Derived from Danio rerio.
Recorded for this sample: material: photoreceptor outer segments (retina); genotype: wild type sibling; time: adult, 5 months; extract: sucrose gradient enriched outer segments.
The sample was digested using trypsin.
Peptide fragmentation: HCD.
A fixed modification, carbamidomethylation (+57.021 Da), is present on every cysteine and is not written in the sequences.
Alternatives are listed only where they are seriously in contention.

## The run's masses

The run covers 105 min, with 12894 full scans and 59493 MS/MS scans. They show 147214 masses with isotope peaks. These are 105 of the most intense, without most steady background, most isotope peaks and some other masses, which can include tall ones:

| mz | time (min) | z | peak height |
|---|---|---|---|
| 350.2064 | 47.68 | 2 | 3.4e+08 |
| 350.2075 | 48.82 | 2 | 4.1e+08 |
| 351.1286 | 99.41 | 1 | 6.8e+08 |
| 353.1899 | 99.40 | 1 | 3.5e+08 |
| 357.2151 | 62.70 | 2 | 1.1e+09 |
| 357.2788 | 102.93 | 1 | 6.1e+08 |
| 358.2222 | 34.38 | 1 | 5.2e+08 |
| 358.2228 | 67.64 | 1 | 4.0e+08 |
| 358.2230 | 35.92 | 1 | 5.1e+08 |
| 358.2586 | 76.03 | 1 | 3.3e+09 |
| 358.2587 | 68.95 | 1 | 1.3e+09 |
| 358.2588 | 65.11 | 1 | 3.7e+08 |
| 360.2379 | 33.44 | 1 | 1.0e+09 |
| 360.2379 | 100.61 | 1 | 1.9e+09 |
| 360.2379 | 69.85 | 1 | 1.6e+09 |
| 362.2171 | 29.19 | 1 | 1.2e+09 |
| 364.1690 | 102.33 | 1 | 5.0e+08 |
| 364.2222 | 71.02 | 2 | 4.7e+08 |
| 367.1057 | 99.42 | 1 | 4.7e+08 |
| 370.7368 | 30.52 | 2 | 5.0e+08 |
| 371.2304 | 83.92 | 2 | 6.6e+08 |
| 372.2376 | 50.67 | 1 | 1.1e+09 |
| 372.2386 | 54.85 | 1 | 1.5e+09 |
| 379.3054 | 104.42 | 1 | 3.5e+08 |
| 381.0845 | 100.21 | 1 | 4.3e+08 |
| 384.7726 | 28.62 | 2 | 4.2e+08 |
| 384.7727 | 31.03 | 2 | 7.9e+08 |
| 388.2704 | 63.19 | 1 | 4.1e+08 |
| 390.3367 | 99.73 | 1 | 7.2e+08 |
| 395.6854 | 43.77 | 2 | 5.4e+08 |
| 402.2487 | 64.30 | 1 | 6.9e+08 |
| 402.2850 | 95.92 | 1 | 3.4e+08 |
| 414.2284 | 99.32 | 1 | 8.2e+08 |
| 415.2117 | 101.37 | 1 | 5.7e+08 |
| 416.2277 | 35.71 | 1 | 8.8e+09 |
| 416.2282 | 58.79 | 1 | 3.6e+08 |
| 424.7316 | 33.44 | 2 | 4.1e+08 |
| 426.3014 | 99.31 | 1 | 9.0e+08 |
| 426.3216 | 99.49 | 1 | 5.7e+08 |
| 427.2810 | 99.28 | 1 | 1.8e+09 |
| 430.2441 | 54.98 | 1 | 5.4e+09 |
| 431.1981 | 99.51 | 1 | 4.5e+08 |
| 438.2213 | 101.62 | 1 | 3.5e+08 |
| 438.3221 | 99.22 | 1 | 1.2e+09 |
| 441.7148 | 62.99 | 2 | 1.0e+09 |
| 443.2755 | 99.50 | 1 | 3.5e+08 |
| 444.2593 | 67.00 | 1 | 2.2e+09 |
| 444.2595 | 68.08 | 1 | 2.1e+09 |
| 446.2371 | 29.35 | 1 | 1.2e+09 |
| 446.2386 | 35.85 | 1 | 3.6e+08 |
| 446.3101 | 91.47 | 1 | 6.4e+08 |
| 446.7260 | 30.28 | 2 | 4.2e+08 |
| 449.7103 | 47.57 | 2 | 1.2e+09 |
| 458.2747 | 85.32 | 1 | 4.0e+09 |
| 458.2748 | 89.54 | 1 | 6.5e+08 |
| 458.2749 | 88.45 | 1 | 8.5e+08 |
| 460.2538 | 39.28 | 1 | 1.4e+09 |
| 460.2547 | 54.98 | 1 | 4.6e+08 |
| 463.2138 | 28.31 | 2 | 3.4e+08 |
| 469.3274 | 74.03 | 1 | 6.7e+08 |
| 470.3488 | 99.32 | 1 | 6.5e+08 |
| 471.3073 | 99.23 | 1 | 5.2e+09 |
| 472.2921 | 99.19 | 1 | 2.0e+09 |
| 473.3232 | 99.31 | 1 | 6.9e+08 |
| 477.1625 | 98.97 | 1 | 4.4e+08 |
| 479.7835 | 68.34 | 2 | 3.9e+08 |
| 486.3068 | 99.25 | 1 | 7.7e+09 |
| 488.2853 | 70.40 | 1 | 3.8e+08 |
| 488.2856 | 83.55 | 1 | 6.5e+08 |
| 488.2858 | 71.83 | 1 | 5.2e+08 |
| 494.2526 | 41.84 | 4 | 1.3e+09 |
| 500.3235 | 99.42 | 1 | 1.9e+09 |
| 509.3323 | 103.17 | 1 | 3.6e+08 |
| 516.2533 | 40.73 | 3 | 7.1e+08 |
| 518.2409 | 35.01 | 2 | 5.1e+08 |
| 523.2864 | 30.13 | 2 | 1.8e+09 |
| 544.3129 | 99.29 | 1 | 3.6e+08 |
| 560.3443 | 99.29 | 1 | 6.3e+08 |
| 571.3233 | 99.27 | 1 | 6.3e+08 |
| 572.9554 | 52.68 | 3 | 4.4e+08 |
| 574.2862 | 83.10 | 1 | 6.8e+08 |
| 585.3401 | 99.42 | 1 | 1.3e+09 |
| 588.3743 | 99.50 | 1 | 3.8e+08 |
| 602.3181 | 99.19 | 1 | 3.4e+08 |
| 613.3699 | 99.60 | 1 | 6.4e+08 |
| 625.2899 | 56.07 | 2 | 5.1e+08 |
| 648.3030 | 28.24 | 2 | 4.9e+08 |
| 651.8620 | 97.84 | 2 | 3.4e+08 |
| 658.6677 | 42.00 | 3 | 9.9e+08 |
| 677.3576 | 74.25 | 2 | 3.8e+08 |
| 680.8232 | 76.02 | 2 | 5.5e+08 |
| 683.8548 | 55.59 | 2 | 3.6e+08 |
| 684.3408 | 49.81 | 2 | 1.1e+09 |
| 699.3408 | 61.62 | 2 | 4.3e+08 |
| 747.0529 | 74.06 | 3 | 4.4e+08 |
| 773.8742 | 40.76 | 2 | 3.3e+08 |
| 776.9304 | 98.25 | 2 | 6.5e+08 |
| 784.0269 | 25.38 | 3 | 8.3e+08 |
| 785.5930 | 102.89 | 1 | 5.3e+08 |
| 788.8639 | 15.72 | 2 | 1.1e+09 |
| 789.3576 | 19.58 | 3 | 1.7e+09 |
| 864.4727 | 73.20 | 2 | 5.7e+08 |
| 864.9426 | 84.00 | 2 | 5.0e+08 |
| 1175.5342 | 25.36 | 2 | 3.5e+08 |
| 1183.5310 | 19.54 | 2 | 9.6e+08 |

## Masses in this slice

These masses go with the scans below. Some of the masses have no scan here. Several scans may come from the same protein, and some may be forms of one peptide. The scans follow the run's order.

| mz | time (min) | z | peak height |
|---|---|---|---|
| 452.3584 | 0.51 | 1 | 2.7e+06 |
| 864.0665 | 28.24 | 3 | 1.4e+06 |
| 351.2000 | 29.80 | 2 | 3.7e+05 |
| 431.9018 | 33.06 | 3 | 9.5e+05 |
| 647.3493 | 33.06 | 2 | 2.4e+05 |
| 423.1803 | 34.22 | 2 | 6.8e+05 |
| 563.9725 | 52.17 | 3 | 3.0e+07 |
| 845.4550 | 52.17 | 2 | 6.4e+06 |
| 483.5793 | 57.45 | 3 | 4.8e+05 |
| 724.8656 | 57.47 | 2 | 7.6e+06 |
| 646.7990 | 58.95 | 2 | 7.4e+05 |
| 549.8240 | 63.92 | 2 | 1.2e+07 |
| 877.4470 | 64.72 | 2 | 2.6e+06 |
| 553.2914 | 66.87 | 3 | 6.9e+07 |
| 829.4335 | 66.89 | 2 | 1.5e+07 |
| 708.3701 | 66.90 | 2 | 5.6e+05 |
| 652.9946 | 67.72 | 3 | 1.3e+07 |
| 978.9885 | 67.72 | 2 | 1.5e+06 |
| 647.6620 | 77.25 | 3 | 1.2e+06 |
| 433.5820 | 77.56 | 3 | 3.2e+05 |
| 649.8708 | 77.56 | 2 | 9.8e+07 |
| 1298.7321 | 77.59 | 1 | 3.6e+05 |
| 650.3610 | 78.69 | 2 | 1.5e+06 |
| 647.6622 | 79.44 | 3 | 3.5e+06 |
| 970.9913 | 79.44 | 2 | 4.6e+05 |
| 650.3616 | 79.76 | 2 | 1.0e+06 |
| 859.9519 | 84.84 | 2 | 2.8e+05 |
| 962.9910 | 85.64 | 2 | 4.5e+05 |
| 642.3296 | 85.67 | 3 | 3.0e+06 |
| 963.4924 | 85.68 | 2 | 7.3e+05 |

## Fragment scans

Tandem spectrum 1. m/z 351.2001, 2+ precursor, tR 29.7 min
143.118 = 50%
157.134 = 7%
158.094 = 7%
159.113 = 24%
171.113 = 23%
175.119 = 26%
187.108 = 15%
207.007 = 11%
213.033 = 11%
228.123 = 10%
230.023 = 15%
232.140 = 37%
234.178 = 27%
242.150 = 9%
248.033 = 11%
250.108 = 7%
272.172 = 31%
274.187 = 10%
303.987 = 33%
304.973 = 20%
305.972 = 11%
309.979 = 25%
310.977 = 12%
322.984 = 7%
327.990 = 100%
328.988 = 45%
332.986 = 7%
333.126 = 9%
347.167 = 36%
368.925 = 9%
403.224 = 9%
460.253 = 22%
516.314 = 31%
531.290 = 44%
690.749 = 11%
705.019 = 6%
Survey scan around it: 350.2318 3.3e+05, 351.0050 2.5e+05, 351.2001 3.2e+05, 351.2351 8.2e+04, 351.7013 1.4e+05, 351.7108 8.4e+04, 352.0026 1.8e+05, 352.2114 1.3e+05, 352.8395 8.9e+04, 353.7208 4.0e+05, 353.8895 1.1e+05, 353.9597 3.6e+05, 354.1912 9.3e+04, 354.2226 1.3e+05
Proposed peptides: {"GLALDGR": "90%"}
Source protein: Arrestin 3a, retinal (X-arrestin) isoform X1 (arr3a, A0AC58GJK7)
Explained peaks:
| m/z | ion |
|---|---|
| 143.118 | a2 |
| 158.094 | y1-NH3 |
| 171.113 | b2 |
| 175.119 | y1 |
| 232.140 | y2 |
| 242.150 | b3 |
| 347.167 | y3 |
| 460.253 | y4 |
| 531.290 | y5 |

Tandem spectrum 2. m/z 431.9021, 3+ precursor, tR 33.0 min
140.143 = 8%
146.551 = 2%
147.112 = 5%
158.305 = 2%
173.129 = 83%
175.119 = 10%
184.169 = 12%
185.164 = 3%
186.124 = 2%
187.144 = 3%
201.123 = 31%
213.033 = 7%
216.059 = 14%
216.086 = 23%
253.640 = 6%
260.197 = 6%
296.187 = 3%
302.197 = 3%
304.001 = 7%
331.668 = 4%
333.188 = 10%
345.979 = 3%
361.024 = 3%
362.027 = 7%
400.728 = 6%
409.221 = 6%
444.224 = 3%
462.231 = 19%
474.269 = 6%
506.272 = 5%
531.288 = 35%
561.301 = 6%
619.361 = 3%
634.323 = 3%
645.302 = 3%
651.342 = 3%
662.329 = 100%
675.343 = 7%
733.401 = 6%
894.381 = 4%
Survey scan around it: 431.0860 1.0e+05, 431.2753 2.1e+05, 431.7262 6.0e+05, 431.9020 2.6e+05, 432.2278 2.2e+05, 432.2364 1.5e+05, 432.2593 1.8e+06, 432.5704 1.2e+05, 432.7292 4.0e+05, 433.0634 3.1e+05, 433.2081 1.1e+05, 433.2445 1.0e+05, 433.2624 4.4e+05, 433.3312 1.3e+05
Proposed peptides: {"LHGTPINVEASR": "99%"}
Source protein: RNA-binding motif protein 4.3 (rbm4.3, Q6NXC1)
Explained peaks:
| m/z | ion |
|---|---|
| 175.119 | y1 |
| 253.640 | b5++ |
| 333.188 | y3 |
| 409.221 | b4 |
| 444.224 | y4-H2O |
| 462.231 | y4 |
| 506.272 | b5 |
| 561.301 | y5 |
| 619.361 | b6 |
| 675.343 | y6 |
| 733.401 | b7 |

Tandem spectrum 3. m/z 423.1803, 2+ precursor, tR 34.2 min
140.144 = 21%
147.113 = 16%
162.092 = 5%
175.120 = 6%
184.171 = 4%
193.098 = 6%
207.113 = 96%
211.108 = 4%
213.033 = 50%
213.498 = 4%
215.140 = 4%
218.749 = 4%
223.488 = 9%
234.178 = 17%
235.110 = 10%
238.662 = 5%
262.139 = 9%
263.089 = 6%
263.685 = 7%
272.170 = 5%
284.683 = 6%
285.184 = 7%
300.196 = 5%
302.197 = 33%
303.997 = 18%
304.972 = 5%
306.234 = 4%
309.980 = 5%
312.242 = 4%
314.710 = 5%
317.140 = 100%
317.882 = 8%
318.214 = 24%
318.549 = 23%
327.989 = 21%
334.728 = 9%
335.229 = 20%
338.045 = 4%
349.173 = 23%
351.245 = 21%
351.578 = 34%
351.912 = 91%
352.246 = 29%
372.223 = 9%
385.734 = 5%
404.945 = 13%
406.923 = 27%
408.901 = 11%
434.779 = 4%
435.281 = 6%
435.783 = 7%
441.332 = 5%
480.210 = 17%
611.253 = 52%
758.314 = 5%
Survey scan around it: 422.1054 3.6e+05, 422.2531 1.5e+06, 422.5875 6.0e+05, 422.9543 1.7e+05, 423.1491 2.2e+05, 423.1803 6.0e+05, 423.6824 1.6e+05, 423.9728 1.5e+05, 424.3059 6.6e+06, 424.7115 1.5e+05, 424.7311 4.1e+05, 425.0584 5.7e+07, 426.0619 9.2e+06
Proposed peptides: {"SFMMSDK": "99%"}
Source protein: Arrestin 3a, retinal (X-arrestin) isoform X1 (arr3a, A0AC58GJK7)
Explained peaks:
| m/z | ion |
|---|---|
| 147.113 | y1 |
| 207.113 | a2 |
| 235.110 | b2 |
| 262.139 | y2 |
| 349.173 | y3 |
| 480.210 | y4 |
| 611.253 | y5 |
| 758.314 | y6 |

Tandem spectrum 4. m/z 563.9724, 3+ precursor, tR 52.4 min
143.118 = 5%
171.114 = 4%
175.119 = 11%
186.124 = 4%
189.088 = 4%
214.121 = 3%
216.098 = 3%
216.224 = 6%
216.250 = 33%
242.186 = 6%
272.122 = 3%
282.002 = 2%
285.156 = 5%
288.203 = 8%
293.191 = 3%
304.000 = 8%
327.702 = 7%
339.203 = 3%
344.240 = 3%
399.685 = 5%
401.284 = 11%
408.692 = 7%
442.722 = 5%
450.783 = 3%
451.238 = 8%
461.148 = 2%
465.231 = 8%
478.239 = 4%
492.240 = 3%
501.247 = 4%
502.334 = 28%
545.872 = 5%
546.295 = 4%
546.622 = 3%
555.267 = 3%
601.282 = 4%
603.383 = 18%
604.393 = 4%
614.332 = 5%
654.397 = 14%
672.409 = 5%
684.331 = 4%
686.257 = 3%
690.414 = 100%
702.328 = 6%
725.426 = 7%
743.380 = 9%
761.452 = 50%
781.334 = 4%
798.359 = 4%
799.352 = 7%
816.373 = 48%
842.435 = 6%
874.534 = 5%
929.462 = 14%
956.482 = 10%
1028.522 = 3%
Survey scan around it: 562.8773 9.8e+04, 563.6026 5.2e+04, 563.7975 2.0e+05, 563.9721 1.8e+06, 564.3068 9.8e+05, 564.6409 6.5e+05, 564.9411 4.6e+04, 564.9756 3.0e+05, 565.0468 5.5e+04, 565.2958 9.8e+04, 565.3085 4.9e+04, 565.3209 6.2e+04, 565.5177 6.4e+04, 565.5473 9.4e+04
Proposed peptides: {"LKDEDTNLASTTIIR": "99%"}
Source protein: Arrestin 3a, retinal (X-arrestin) isoform X1 (arr3a, A0AC58GJK7)
Explained peaks:
| m/z | ion |
|---|---|
| 175.119 | y1 |
| 189.088 | int. ST |
| 216.098 | int. TN |
| 242.186 | b2 |
| 288.203 | y2 |
| 293.191 | y5-H2O++ |
| 339.203 | b3-H2O |
| 399.685 | b7-H2O++ |
| 401.284 | y3 |
| 408.692 | b7++ |
| 461.148 | int. DEDT |
| 465.231 | b8++ |
| 492.240 | b9-NH3++ |
| 502.334 | y4 |
| 601.282 | b5 |
| 603.383 | y5 |
| 672.409 | y6-H2O |
| 690.414 | y6 |
| 702.328 | b6 |
| 761.452 | y7 |
| 798.359 | b7-H2O |
| 799.352 | b7-NH3 |
| 816.373 | b7 |
| 874.534 | y8 |
| 929.462 | b8 |
Probable co-eluting peptide: VANVELYYR [z=2] - b2 171.114, b3 285.156, y3 501.247, y4 614.332, y6 842.435, y7 956.482

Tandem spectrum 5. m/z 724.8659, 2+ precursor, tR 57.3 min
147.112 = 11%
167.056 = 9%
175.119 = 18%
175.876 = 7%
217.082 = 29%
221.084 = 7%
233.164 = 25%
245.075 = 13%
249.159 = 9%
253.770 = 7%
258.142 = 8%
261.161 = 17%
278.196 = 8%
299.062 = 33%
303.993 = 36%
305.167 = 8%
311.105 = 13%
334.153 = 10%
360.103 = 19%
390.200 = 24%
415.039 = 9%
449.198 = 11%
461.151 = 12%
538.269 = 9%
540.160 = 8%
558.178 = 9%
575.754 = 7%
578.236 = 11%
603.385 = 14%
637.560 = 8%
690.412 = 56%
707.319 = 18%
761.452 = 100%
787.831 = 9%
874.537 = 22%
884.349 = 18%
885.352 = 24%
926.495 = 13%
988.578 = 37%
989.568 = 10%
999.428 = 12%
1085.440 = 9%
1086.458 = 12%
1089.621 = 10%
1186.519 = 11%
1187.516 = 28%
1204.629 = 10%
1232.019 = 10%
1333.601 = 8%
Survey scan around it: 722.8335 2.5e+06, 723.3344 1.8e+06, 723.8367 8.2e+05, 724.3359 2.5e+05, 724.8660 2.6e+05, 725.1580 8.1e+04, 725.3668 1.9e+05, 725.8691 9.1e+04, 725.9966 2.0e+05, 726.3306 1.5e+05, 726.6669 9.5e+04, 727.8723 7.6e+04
Relative to scan 4, this peptide measures about 241.18 Da lighter. Shared peaks include scan 4's y1, y5, y6, y7 and y8. Moved by the same mass: that scan's b5 to 360.103 (b3 here), b6 to 461.151 (b4 here).
Proposed peptides: {"DEDTNLASTTIIR": "99%"}
Source protein: Arrestin 3a, retinal (X-arrestin) isoform X1 (arr3a, A0AC58GJK7)
Explained peaks:
| m/z | ion |
|---|---|
| 175.119 | y1 |
| 217.082 | a2 |
| 245.075 | b2 |
| 360.103 | b3 |
| 461.151 | b4 |
| 603.385 | y5 |
| 690.412 | y6 |
| 761.452 | y7 |
| 874.537 | y8 |
| 988.578 | y9 |
| 1089.621 | y10 |

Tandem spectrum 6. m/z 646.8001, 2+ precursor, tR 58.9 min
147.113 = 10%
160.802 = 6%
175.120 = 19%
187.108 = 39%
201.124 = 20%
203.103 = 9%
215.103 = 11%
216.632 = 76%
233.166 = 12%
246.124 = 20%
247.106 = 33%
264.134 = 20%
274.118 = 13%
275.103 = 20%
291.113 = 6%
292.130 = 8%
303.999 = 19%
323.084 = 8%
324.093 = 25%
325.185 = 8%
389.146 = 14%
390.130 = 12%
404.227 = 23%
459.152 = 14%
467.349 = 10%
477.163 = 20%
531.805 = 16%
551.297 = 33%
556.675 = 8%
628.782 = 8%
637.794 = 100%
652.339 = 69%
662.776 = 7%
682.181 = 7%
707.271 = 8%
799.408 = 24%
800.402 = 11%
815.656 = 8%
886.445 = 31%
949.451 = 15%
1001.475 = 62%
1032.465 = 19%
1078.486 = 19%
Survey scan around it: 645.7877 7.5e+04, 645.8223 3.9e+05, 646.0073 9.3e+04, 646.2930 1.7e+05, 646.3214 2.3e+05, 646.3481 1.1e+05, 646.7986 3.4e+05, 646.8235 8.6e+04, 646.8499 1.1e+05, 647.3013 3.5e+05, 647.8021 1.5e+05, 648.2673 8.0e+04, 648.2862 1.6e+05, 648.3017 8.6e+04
Proposed peptides: {"QYDSFTFSAAR": "99%"}
Source protein: Transmembrane emp24 domain-containing protein 7 (tmed7, F1RAM9)
Explained peaks:
| m/z | ion |
|---|---|
| 175.120 | y1 |
| 264.134 | a2 |
| 274.118 | b2-H2O |
| 275.103 | b2-NH3 |
| 292.130 | b2 |
| 389.146 | b3-H2O |
| 390.130 | b3-NH3 |
| 404.227 | y4 |
| 477.163 | b4-NH3 |
| 551.297 | y5 |
| 637.794 | precursor-H2O++ |
| 652.339 | y6 |
| 799.408 | y7 |
| 886.445 | y8 |
| 1001.475 | y9 |

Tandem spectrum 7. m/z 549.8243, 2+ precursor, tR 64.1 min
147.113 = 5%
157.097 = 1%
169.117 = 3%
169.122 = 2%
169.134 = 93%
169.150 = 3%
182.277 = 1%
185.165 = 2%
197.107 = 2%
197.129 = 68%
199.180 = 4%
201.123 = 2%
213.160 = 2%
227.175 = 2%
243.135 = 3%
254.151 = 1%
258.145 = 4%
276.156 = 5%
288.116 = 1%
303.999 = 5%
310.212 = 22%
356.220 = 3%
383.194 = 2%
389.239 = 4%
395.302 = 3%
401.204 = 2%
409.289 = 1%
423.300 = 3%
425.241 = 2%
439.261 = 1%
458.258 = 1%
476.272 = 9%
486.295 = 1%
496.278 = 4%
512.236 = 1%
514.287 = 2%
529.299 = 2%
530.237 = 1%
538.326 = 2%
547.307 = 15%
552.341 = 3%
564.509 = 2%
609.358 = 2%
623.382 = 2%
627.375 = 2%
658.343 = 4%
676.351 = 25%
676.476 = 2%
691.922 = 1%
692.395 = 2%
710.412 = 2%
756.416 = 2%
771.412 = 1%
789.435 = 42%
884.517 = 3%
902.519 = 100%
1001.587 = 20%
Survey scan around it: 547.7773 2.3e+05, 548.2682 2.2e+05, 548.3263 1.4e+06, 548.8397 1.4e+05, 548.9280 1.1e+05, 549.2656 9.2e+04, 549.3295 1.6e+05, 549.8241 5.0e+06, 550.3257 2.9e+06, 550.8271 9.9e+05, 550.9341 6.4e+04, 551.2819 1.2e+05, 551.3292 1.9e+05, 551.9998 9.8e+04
Proposed peptides: {"PVLLEASLEK": "99%"}
Source protein: Arrestin 3a, retinal (X-arrestin) isoform X1 (arr3a, A0AC58GJK7)
Explained peaks:
| m/z | ion |
|---|---|
| 147.113 | y1 |
| 169.134 | a2 |
| 185.165 | int. VL-CO |
| 197.129 | b2 |
| 199.180 | int. LL-CO |
| 201.123 | int. SL |
| 213.160 | int. VL |
| 227.175 | int. LL |
| 243.135 | int. LE |
| 258.145 | y2-H2O |
| 276.156 | y2 |
| 310.212 | b3 |
| 356.220 | int. LLE |
| 389.239 | y3 |
| 395.302 | a4 |
| 401.204 | int. LEAS |
| 423.300 | b4 |
| 458.258 | y4-H2O |
| 476.272 | y4 |
| 529.299 | y5-H2O |
| 547.307 | y5 |
| 552.341 | b5 |
| 623.382 | b6 |
| 658.343 | y6-H2O |
| 676.351 | y6 |
| 692.395 | b7-H2O |
| 710.412 | b7 |
| 789.435 | y7 |
| 884.517 | y8-H2O |
| 902.519 | y8 |
| 1001.587 | y9 |

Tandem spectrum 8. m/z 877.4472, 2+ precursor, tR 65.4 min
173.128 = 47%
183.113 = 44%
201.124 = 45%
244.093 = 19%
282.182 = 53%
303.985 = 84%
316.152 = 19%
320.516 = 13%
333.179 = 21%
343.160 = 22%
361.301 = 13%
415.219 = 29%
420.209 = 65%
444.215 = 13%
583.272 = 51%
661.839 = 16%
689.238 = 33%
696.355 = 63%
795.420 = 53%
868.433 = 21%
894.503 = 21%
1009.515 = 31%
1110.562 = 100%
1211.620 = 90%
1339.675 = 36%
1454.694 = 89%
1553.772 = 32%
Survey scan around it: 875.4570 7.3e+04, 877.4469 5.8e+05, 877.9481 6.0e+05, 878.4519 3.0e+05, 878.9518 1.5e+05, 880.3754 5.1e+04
Proposed peptides: {"VTVDQTTDVVLYSADK": "99%"}
Source protein: Arrestin 3a, retinal (X-arrestin) isoform X1 (arr3a, A0AC58GJK7)
Explained peaks:
| m/z | ion |
|---|---|
| 173.128 | a2 |
| 183.113 | b2-H2O |
| 201.124 | b2 |
| 244.093 | int. DQ |
| 282.182 | b3-H2O |
| 316.152 | y3-NH3 |
| 333.179 | y3 |
| 343.160 | int. VDQ |
| 415.219 | b4 |
| 420.209 | y4 |
| 583.272 | y5 |
| 661.839 | y12-NH3++ |
| 696.355 | y6 |
| 795.420 | y7 |
| 868.433 | precursor-H2O++ |
| 894.503 | y8 |
| 1009.515 | y9 |
| 1110.562 | y10 |
| 1211.620 | y11 |
| 1339.675 | y12 |
| 1454.694 | y13 |
| 1553.772 | y14 |

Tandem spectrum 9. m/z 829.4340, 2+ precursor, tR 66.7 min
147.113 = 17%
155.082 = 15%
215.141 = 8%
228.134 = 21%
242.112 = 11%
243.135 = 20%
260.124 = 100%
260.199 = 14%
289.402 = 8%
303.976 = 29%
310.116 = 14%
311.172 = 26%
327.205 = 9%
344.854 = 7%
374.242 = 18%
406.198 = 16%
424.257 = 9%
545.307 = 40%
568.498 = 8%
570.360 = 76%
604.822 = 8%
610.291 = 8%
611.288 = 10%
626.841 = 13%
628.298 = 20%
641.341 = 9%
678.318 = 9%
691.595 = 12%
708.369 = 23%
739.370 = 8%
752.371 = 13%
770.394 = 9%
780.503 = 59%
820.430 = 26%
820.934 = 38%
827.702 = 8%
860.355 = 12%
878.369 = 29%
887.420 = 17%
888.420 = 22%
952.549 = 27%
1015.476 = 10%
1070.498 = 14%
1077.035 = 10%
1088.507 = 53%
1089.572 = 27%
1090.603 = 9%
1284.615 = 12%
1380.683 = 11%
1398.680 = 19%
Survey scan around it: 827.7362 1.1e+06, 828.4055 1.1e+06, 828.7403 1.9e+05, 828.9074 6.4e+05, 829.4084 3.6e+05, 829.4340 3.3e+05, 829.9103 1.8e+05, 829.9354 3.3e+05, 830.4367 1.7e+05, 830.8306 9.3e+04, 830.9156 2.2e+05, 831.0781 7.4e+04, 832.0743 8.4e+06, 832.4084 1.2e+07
Proposed peptides: {"EIYYHGDPIPVNIK": "99%"}
Source protein: Arrestin 3a, retinal (X-arrestin) isoform X1 (arr3a, A0AC58GJK7)
Explained peaks:
| m/z | ion |
|---|---|
| 147.113 | y1 |
| 215.141 | a2 |
| 228.134 | int. NI |
| 243.135 | b2 |
| 260.199 | y2 |
| 310.116 | int. HGD |
| 311.172 | int. PVN |
| 327.205 | int. VNI |
| 374.242 | y3 |
| 406.198 | b3 |
| 424.257 | int. IPVN |
| 545.307 | y10++ |
| 570.360 | y5 |
| 626.841 | y11++ |
| 708.369 | y12++ |
| 780.503 | y7 |
| 820.430 | precursor-H2O++ |
| 820.934 | precursor-NH3++ |
| 860.355 | b7-H2O |
| 878.369 | b7 |
| 952.549 | y9 |
| 1070.498 | b9-H2O |
| 1088.507 | b9 |
| 1284.615 | b11 |
| 1380.683 | b12-H2O |
| 1398.680 | b12 |

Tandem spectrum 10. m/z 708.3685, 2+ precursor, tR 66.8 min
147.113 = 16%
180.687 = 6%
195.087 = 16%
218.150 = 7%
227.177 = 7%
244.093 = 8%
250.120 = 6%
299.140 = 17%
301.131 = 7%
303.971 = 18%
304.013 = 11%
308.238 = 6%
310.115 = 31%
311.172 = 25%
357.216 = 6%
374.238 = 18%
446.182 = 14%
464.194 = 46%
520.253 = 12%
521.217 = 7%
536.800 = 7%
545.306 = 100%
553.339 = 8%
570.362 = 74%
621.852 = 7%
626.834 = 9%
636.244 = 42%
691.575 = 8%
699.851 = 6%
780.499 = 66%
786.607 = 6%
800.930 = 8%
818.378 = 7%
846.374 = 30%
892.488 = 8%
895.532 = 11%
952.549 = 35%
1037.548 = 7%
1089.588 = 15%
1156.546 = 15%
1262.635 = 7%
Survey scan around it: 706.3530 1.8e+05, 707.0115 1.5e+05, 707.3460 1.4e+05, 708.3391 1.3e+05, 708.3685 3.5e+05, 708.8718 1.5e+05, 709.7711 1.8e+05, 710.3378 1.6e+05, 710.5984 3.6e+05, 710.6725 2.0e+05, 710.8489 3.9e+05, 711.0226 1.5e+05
Compared with scan 9, this peptide measures about 242.13 Da lighter. The two peak together, so the shorter may have broken off the longer in the ion source. Recurring here: scan 9's y1, y3, y5, y7, y9, y10++ and y11++. Moved by the same mass: scan 9's b7 to 636.244 (b5 here), b9 to 846.374 (b7 here), b12 to 1156.546 (b10 here).
Proposed peptides: {"YYHGDPIPVNIK": "99%"}
Source protein: Arrestin 3a, retinal (X-arrestin) isoform X1 (arr3a, A0AC58GJK7)
Explained peaks:
| m/z | ion |
|---|---|
| 147.113 | y1 |
| 195.087 | int. HG |
| 299.140 | a2 |
| 301.131 | int. YH |
| 310.115 | int. HGD |
| 311.172 | int. PVN |
| 357.216 | y3-NH3 |
| 374.238 | y3 |
| 446.182 | b3-H2O |
| 464.194 | b3 |
| 521.217 | b4 |
| 536.800 | y10-NH3++ |
| 545.306 | y10++ |
| 553.339 | y5-NH3 |
| 570.362 | y5 |
| 626.834 | y11++ |
| 636.244 | b5 |
| 699.851 | precursor-NH3++ |
| 780.499 | y7 |
| 846.374 | b7 |
| 895.532 | y8 |
| 952.549 | y9 |
| 1156.546 | b10 |

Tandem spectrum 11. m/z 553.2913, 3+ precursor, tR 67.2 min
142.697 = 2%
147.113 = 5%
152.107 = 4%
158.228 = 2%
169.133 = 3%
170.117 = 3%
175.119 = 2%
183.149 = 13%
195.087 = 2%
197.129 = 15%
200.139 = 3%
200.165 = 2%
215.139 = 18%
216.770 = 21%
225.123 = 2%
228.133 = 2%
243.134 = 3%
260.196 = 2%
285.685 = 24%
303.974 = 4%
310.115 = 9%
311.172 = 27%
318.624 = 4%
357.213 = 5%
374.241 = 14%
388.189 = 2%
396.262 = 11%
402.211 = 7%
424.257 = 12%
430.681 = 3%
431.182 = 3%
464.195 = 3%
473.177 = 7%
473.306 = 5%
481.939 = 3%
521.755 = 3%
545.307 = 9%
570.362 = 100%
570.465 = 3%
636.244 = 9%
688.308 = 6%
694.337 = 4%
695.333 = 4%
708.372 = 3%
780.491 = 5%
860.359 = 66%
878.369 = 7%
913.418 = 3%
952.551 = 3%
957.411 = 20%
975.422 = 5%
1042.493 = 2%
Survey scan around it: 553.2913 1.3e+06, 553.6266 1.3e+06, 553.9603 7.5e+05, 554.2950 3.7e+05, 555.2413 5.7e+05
The same neutral mass as scan 9, in a different charge state and at about the same time. The peaks in common include that scan's b7, y1, y2, y3, y5, y9, y10++ and y12++.
Proposed peptides: {"EIYYHGDPIPVNIK": "99%"}
Source protein: Arrestin 3a, retinal (X-arrestin) isoform X1 (arr3a, A0AC58GJK7)
Explained peaks:
| m/z | ion |
|---|---|
| 147.113 | y1 |
| 169.133 | int. PV-CO |
| 195.087 | int. HG |
| 197.129 | int. PV |
| 200.139 | int. NI-CO |
| 215.139 | a2 |
| 225.123 | b2-H2O |
| 228.133 | int. NI |
| 243.134 | b2 |
| 260.196 | y2 |
| 285.685 | y5++ |
| 310.115 | int. HGD |
| 311.172 | int. PVN |
| 357.213 | y3-NH3 |
| 374.241 | y3 |
| 388.189 | b3-H2O |
| 424.257 | int. IPVN |
| 430.681 | b7-H2O++ |
| 431.182 | b7-H2O++ isotope |
| 464.195 | int. YYH |
| 473.177 | int. YHGD |
| 473.306 | y4 |
| 545.307 | y10++ |
| 570.362 | y5 |
| 688.308 | b5-H2O |
| 708.372 | y12++ |
| 860.359 | b7-H2O |
| 878.369 | b7 |
| 952.551 | y9 |
| 957.411 | b8-H2O |
| 975.422 | b8 |

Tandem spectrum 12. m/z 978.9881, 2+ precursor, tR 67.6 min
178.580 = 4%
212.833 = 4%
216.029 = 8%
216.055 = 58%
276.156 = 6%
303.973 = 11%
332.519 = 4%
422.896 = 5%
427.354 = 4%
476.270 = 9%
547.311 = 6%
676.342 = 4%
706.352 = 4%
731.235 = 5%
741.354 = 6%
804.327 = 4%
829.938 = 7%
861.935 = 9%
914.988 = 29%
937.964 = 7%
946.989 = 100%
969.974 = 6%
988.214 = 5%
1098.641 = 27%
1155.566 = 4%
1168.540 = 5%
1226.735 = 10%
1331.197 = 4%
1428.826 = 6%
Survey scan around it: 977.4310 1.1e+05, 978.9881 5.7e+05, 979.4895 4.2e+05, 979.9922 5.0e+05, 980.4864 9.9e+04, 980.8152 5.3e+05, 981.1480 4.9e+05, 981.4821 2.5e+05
Relative to scan 7, the neutral mass is about 858.33 Da heavier. The peaks in common include that scan's y2, y4 and y5. Moved by the same mass: scan 7's b3 to 1168.540 (b10 here).
Proposed peptides: {"SFM(ox)M(ox)SDKPVLLEASLEK": "99%"}
Source protein: Arrestin 3a, retinal (X-arrestin) isoform X1 (arr3a, A0AC58GJK7)
Explained peaks:
| m/z | ion |
|---|---|
| 276.156 | y2 |
| 476.270 | y4 |
| 547.311 | y5 |
| 731.235 | b6 |
| 741.354 | b13++ |
| 829.938 | y15-CH4SO++ |
| 861.935 | y15++ |
| 946.989 | precursor-CH4SO++ |
| 969.974 | precursor-H2O++ |
| 1098.641 | y10 |
| 1168.540 | b10 |
| 1226.735 | y11 |

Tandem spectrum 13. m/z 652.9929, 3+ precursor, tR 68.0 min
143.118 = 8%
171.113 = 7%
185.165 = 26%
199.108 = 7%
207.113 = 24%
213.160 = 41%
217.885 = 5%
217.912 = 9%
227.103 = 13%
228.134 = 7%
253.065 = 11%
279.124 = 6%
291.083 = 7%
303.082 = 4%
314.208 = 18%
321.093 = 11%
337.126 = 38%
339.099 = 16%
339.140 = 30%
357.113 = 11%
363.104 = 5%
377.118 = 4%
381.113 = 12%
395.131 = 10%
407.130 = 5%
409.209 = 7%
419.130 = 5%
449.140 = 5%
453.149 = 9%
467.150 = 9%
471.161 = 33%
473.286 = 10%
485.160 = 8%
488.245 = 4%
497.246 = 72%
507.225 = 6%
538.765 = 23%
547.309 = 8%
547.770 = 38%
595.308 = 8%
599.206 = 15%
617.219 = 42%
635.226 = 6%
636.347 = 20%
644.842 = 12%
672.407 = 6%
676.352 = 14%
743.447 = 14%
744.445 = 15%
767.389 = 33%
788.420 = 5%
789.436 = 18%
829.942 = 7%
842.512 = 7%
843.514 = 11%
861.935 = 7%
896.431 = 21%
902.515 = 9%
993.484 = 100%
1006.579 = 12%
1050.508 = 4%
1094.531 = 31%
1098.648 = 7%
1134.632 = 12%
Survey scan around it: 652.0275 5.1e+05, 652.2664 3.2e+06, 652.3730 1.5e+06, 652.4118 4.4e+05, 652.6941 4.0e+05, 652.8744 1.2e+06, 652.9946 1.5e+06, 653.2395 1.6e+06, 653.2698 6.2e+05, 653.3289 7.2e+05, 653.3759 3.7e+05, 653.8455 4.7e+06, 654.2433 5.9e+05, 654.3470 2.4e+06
Same neutral mass as scan 12, at another charge and at about the same time. Recurring here: scan 12's y5, y10 and y15++.
Proposed peptides: {"SFM(ox)M(ox)SDKPVLLEASLEK": "90%"}
Source protein: Arrestin 3a, retinal (X-arrestin) isoform X1 (arr3a, A0AC58GJK7)
Explained peaks:
| m/z | ion |
|---|---|
| 207.113 | a2 |
| 547.309 | y5 |
| 676.352 | y6 |
| 788.420 | y14++ |
| 789.436 | y7 |
| 829.942 | y15-CH4SO++ |
| 861.935 | y15++ |
| 902.515 | y8 |
| 1098.648 | y10 |
Probable co-eluting peptide: VLTPEMYANLR [z=2] - b2 213.160, b3 314.208, y4 473.286, y5 636.347, y6 767.389, y7 896.431, y8 993.484, y9 1094.531

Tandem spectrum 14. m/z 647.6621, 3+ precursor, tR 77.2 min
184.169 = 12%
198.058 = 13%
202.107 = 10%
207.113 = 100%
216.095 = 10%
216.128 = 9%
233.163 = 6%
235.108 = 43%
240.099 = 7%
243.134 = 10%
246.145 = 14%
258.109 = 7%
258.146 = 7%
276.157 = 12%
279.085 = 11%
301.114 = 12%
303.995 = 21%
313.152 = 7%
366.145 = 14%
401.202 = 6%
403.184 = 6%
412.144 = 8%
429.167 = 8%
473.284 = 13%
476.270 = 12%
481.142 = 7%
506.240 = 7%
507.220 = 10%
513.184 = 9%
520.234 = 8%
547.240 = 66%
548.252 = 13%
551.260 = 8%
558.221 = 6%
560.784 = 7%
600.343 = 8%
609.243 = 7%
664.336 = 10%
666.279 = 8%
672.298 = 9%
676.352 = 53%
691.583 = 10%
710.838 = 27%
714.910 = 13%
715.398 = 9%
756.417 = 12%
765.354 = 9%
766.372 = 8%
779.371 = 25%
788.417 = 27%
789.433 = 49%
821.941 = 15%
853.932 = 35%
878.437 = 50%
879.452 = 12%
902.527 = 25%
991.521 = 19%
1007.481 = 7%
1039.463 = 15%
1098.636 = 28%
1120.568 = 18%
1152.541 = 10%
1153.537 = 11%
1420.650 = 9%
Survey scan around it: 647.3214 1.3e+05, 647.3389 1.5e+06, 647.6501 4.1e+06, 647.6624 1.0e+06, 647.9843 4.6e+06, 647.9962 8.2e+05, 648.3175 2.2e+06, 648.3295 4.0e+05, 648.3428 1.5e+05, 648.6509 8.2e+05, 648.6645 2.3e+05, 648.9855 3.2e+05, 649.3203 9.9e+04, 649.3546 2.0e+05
Relative to scan 13, the neutral mass is about 15.99 Da lighter. Recurring here: that scan's y6, y7, y8, y10 and y14++. Moved by the same mass, divided by the ion's charge: that scan's y15++ to 853.932.
Proposed peptides: {"SFMM(ox)SDKPVLLEASLEK": "99%"}
Source protein: Arrestin 3a, retinal (X-arrestin) isoform X1 (arr3a, A0AC58GJK7)
Explained peaks:
| m/z | ion |
|---|---|
| 207.113 | a2 |
| 235.108 | b2 |
| 243.134 | int. LE |
| 258.146 | y2-H2O |
| 276.157 | y2 |
| 279.085 | int. MM(ox) |
| 366.145 | b3 |
| 401.202 | int. LEAS |
| 476.270 | y4 |
| 481.142 | int. MM(ox)SD |
| 513.184 | b4 |
| 520.234 | b9++ |
| 676.352 | y6 |
| 714.910 | y13++ |
| 756.417 | y14-CH4SO++ |
| 788.417 | y14++ |
| 789.433 | y7 |
| 821.941 | y15-CH4SO++ |
| 853.932 | y15++ |
| 902.527 | y8 |
| 1039.463 | b9 |
| 1098.636 | y10 |
| 1152.541 | b10 |
| 1153.537 | b10 isotope |

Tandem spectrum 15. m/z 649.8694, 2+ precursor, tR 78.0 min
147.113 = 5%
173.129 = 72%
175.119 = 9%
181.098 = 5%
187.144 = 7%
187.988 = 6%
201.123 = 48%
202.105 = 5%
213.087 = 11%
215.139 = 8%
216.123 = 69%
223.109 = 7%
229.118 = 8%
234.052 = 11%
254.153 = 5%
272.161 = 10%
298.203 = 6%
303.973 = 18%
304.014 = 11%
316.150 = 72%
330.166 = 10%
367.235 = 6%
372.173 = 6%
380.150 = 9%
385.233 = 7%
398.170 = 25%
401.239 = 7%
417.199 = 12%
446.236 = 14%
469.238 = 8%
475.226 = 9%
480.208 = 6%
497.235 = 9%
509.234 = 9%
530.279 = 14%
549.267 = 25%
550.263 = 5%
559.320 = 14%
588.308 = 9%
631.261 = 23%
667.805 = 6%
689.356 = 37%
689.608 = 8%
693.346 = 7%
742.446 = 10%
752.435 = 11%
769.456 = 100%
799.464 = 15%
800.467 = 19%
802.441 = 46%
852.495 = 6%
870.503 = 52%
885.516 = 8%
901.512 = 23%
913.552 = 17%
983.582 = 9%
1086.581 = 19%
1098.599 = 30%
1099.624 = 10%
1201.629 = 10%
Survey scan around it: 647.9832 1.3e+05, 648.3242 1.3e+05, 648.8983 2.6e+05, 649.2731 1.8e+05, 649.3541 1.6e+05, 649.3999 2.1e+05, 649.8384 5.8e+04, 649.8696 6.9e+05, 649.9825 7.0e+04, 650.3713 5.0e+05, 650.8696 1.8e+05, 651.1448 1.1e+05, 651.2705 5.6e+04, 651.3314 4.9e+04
Proposed peptides: {"SLDITPLLANNK": "99%"}
Source protein: Arrestin 3a, retinal (X-arrestin) isoform X1 (arr3a, A0AC58GJK7)
Explained peaks:
| m/z | ion |
|---|---|
| 147.113 | y1 |
| 173.129 | a2 |
| 187.144 | int. IT-CO |
| 201.123 | b2 |
| 215.139 | int. IT |
| 229.118 | int. LD |
| 316.150 | b3 |
| 330.166 | int. DIT |
| 385.233 | y7++ |
| 446.236 | y4 |
| 530.279 | b5 |
| 559.320 | y5 |
| 752.435 | y7-NH3 |
| 769.456 | y7 |
| 852.495 | y8-H2O |
| 870.503 | y8 |
| 983.582 | y9 |

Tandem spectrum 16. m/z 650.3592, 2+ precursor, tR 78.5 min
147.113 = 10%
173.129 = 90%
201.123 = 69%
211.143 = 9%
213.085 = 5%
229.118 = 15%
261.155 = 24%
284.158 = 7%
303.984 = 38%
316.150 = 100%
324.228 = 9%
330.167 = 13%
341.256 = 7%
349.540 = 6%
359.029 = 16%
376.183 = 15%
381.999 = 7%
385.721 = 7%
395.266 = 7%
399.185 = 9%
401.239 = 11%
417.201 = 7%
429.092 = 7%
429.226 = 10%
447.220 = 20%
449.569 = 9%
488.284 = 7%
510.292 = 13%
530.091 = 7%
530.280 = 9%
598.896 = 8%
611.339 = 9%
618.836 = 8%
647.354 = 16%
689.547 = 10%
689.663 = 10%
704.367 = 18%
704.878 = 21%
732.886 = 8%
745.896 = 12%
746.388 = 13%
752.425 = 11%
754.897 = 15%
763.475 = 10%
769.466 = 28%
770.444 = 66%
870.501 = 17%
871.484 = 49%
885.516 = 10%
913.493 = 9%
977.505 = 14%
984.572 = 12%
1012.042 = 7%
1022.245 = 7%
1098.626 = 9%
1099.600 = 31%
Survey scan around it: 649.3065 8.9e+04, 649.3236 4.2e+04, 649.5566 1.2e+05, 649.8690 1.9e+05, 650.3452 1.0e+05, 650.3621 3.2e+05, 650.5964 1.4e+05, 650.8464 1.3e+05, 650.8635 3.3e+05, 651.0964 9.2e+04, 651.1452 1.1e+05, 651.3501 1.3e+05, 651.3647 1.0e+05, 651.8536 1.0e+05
Against scan 15, this peptide measures about 0.98 Da heavier. Shared peaks include scan 15's b2, b3, b5 and y1. Moved by the same mass, divided by the ion's charge: that scan's y4 to 447.220, y7 to 770.444, y7++ to 385.721, y8 to 871.484, y9 to 984.572.
Proposed peptides: {"SLDITPLLAN(deam)NK": "90%", "SLDITPLLANN(deam)K": "5%"}
Source protein: Arrestin 3a, retinal (X-arrestin) isoform X1 (arr3a, A0AC58GJK7)
Explained peaks, taking the likeliest candidate:
| m/z | ion |
|---|---|
| 147.113 | y1 |
| 173.129 | a2 |
| 201.123 | b2 |
| 211.143 | int. PL |
| 229.118 | int. LD |
| 261.155 | y2 |
| 316.150 | b3 |
| 324.228 | int. PLL |
| 330.167 | int. DIT |
| 376.183 | y3 |
| 385.721 | y7++ |
| 395.266 | int. PLLA |
| 447.220 | y4 |
| 510.292 | int. PLLAN(deam) |
| 530.280 | b5 |
| 770.444 | y7 |
| 871.484 | y8 |
| 984.572 | y9 |
| 1099.600 | y10 |

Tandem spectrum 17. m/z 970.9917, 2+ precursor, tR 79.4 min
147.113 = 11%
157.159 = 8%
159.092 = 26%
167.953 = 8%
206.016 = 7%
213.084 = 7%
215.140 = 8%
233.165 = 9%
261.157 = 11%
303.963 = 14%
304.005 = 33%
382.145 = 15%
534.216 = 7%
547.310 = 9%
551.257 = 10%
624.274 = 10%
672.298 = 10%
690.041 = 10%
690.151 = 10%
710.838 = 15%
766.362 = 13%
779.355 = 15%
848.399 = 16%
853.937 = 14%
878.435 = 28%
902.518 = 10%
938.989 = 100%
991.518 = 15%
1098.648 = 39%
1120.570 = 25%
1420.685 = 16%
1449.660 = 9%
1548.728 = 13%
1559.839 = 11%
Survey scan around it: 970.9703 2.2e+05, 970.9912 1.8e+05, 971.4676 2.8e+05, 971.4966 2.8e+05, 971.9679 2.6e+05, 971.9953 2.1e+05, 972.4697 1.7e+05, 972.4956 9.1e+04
Same neutral mass as scan 14, at another charge, but 2 min later. A modification may sit on another residue here, which would move the fragments between the two sites. Shared peaks include scan 14's y8, y10 and y15++.
Proposed peptides: {"SFM(ox)MSDKPVLLEASLEK": "90%"}
Source protein: Arrestin 3a, retinal (X-arrestin) isoform X1 (arr3a, A0AC58GJK7)
Explained peaks:
| m/z | ion |
|---|---|
| 147.113 | y1 |
| 382.145 | b3 |
| 547.310 | y5 |
| 853.937 | y15++ |
| 902.518 | y8 |
| 938.989 | precursor-CH4SO++ |
| 1098.648 | y10 |
| 1559.839 | y14 |

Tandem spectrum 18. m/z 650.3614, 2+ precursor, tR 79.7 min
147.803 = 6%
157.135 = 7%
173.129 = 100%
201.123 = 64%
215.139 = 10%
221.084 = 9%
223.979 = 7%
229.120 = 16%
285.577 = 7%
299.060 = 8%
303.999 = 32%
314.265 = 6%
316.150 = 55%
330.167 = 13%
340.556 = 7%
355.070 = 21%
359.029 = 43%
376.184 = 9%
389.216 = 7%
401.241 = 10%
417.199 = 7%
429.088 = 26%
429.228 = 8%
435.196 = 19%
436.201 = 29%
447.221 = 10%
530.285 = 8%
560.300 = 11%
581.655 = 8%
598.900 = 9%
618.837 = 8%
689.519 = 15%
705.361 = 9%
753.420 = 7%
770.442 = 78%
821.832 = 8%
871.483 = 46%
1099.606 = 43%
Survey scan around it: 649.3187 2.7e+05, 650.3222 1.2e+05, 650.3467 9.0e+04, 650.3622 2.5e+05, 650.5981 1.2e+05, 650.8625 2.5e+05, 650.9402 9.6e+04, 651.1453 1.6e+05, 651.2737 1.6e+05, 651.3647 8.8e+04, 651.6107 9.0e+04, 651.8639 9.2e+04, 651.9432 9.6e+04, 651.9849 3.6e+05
The same precursor as scan 16. A modification may sit on another residue here, which would move the fragments between the two sites. The peaks in common include scan 16's b2, b3, b5, y3, y4, y7, y8 and y10.
Proposed peptides: {"SLDITPLLANN(deam)K": "60%", "SLDITPLLAN(deam)NK": "35%"}
Source protein: Arrestin 3a, retinal (X-arrestin) isoform X1 (arr3a, A0AC58GJK7)
Explained peaks, taking the likeliest candidate:
| m/z | ion |
|---|---|
| 173.129 | a2 |
| 201.123 | b2 |
| 215.139 | int. IT |
| 229.120 | int. LD |
| 316.150 | b3 |
| 330.167 | int. DIT |
| 376.184 | y3 |
| 401.241 | a4 |
| 429.228 | b4 |
| 447.221 | y4 |
| 530.285 | b5 |
| 560.300 | y5 |
| 753.420 | y7-NH3 |
| 770.442 | y7 |
| 871.483 | y8 |
| 1099.606 | y10 |

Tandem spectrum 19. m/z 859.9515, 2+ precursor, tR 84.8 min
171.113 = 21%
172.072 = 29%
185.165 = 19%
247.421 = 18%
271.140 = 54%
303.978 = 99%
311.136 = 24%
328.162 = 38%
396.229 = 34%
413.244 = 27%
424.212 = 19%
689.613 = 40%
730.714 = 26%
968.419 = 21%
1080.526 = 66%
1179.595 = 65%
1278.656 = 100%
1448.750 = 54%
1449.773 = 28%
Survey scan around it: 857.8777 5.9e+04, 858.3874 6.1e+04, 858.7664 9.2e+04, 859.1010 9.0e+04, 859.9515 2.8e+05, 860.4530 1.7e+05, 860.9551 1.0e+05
Proposed peptides: {"NGVGIVVDQDSLEFVK": "90%"}
Source protein: Iron-sulfur cluster assembly 2 homolog, mitochondrial (isca2, A0A8M1P3Z0)
Explained peaks:
| m/z | ion |
|---|---|
| 171.113 | int. GI |
| 172.072 | b2 |
| 271.140 | b3 |
| 311.136 | b4-NH3 |
| 328.162 | b4 |
| 424.212 | b5-NH3 |
| 1080.526 | y9 |
| 1179.595 | y10 |
| 1278.656 | y11 |
| 1448.750 | y13 |

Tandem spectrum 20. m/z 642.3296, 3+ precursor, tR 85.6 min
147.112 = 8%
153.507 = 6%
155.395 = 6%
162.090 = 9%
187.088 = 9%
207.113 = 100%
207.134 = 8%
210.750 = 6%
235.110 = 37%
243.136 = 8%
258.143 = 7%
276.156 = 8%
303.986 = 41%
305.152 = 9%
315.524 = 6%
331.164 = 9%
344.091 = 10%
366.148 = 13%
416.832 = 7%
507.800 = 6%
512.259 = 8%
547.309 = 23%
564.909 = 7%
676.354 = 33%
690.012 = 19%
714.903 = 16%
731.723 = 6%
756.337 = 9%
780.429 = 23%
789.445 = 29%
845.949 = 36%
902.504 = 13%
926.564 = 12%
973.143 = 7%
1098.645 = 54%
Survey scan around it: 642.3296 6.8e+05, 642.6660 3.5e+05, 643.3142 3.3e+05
Against scan 14, the neutral mass is about 16.00 Da lighter. Recurring here: scan 14's b2, b3, y2, y6, y7, y10 and y13++. Shifted by that mass, divided by the ion's charge: scan 14's y14++ to 780.429, y15++ to 845.949.
Proposed peptides: {"SFMMSDKPVLLEASLEK": "99%"}
Source protein: Arrestin 3a, retinal (X-arrestin) isoform X1 (arr3a, A0AC58GJK7)
Explained peaks:
| m/z | ion |
|---|---|
| 147.112 | y1 |
| 207.113 | a2 |
| 235.110 | b2 |
| 243.136 | int. LE |
| 258.143 | y2-H2O |
| 276.156 | y2 |
| 331.164 | int. SDK |
| 366.148 | b3 |
| 547.309 | y5 |
| 676.354 | y6 |
| 714.903 | y13++ |
| 780.429 | y14++ |
| 789.445 | y7 |
| 845.949 | y15++ |
| 902.504 | y8 |
| 1098.645 | y10 |

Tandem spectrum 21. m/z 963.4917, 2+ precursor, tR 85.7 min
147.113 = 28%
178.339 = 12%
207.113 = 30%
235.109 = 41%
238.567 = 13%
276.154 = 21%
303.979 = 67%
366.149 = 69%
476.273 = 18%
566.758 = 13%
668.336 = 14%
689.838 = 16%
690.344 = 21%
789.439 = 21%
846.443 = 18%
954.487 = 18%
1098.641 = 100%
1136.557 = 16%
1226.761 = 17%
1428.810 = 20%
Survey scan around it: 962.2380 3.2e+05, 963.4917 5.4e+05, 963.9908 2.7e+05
Proposed peptides: {"SFMMSDKPVLLEASLEK via the M+1 peak": "99%"}
Source protein: Arrestin 3a, retinal (X-arrestin) isoform X1 (arr3a, A0AC58GJK7)
Explained peaks:
| m/z | ion |
|---|---|
| 147.113 | y1 |
| 207.113 | a2 |
| 235.109 | b2 |
| 276.154 | y2 |
| 366.149 | b3 |
| 476.273 | y4 |
| 689.838 | b12++ |
| 690.344 | b12++ isotope |
| 789.439 | y7 |
| 954.487 | precursor-NH3++ |
| 1098.641 | y10 |
| 1136.557 | b10 |
| 1428.810 | y13 |

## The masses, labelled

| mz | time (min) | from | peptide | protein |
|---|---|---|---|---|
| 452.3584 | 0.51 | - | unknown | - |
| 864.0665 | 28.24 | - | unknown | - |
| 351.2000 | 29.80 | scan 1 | GLALDGR | arr3a |
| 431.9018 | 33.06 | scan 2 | LHGTPINVEASR | rbm4.3 |
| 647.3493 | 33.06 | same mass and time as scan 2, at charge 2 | LHGTPINVEASR | rbm4.3 |
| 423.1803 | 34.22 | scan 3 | SFMMSDK | arr3a |
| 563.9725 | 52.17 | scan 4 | LKDEDTNLASTTIIR | arr3a |
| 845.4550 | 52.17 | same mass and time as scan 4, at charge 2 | LKDEDTNLASTTIIR | arr3a |
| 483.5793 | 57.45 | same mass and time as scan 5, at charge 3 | DEDTNLASTTIIR | arr3a |
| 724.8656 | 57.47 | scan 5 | DEDTNLASTTIIR | arr3a |
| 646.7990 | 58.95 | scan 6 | QYDSFTFSAAR | tmed7 |
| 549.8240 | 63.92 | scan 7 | PVLLEASLEK | arr3a |
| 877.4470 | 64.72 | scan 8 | VTVDQTTDVVLYSADK | arr3a |
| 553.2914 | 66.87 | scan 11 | EIYYHGDPIPVNIK | arr3a |
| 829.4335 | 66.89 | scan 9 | EIYYHGDPIPVNIK | arr3a |
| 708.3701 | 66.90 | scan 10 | YYHGDPIPVNIK | arr3a |
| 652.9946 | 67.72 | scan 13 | SFM(ox)M(ox)SDKPVLLEASLEK | arr3a |
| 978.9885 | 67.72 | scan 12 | SFM(ox)M(ox)SDKPVLLEASLEK | arr3a |
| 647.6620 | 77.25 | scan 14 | SFMM(ox)SDKPVLLEASLEK | arr3a |
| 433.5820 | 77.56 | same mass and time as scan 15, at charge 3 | SLDITPLLANNK | arr3a |
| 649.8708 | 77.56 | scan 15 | SLDITPLLANNK | arr3a |
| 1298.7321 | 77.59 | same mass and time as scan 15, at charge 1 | SLDITPLLANNK | arr3a |
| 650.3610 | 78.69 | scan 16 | SLDITPLLAN(deam)NK (site uncertain) | arr3a |
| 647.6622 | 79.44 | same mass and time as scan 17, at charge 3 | SFM(ox)MSDKPVLLEASLEK | arr3a |
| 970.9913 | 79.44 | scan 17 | SFM(ox)MSDKPVLLEASLEK | arr3a |
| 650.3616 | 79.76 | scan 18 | SLDITPLLANN(deam)K (site uncertain) | arr3a |
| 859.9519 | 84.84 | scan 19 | NGVGIVVDQDSLEFVK | isca2 |
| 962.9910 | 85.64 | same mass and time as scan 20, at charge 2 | SFMMSDKPVLLEASLEK | arr3a |
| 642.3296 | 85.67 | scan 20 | SFMMSDKPVLLEASLEK | arr3a |
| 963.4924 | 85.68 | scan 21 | SFMMSDKPVLLEASLEK via the M+1 peak | arr3a |

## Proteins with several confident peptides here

- Scans 1, 3, 4, 5, 7, 8, 9, 10, 11, 12, 13, 14, 15, 16, 17, 18, 20 and 21: 10 peptides of Arrestin 3a, retinal (X-arrestin) isoform X1 (arr3a, A0AC58GJK7). These scans cover residues 257-287, 301-316, 339-350 and 354-375 of its 426 residues.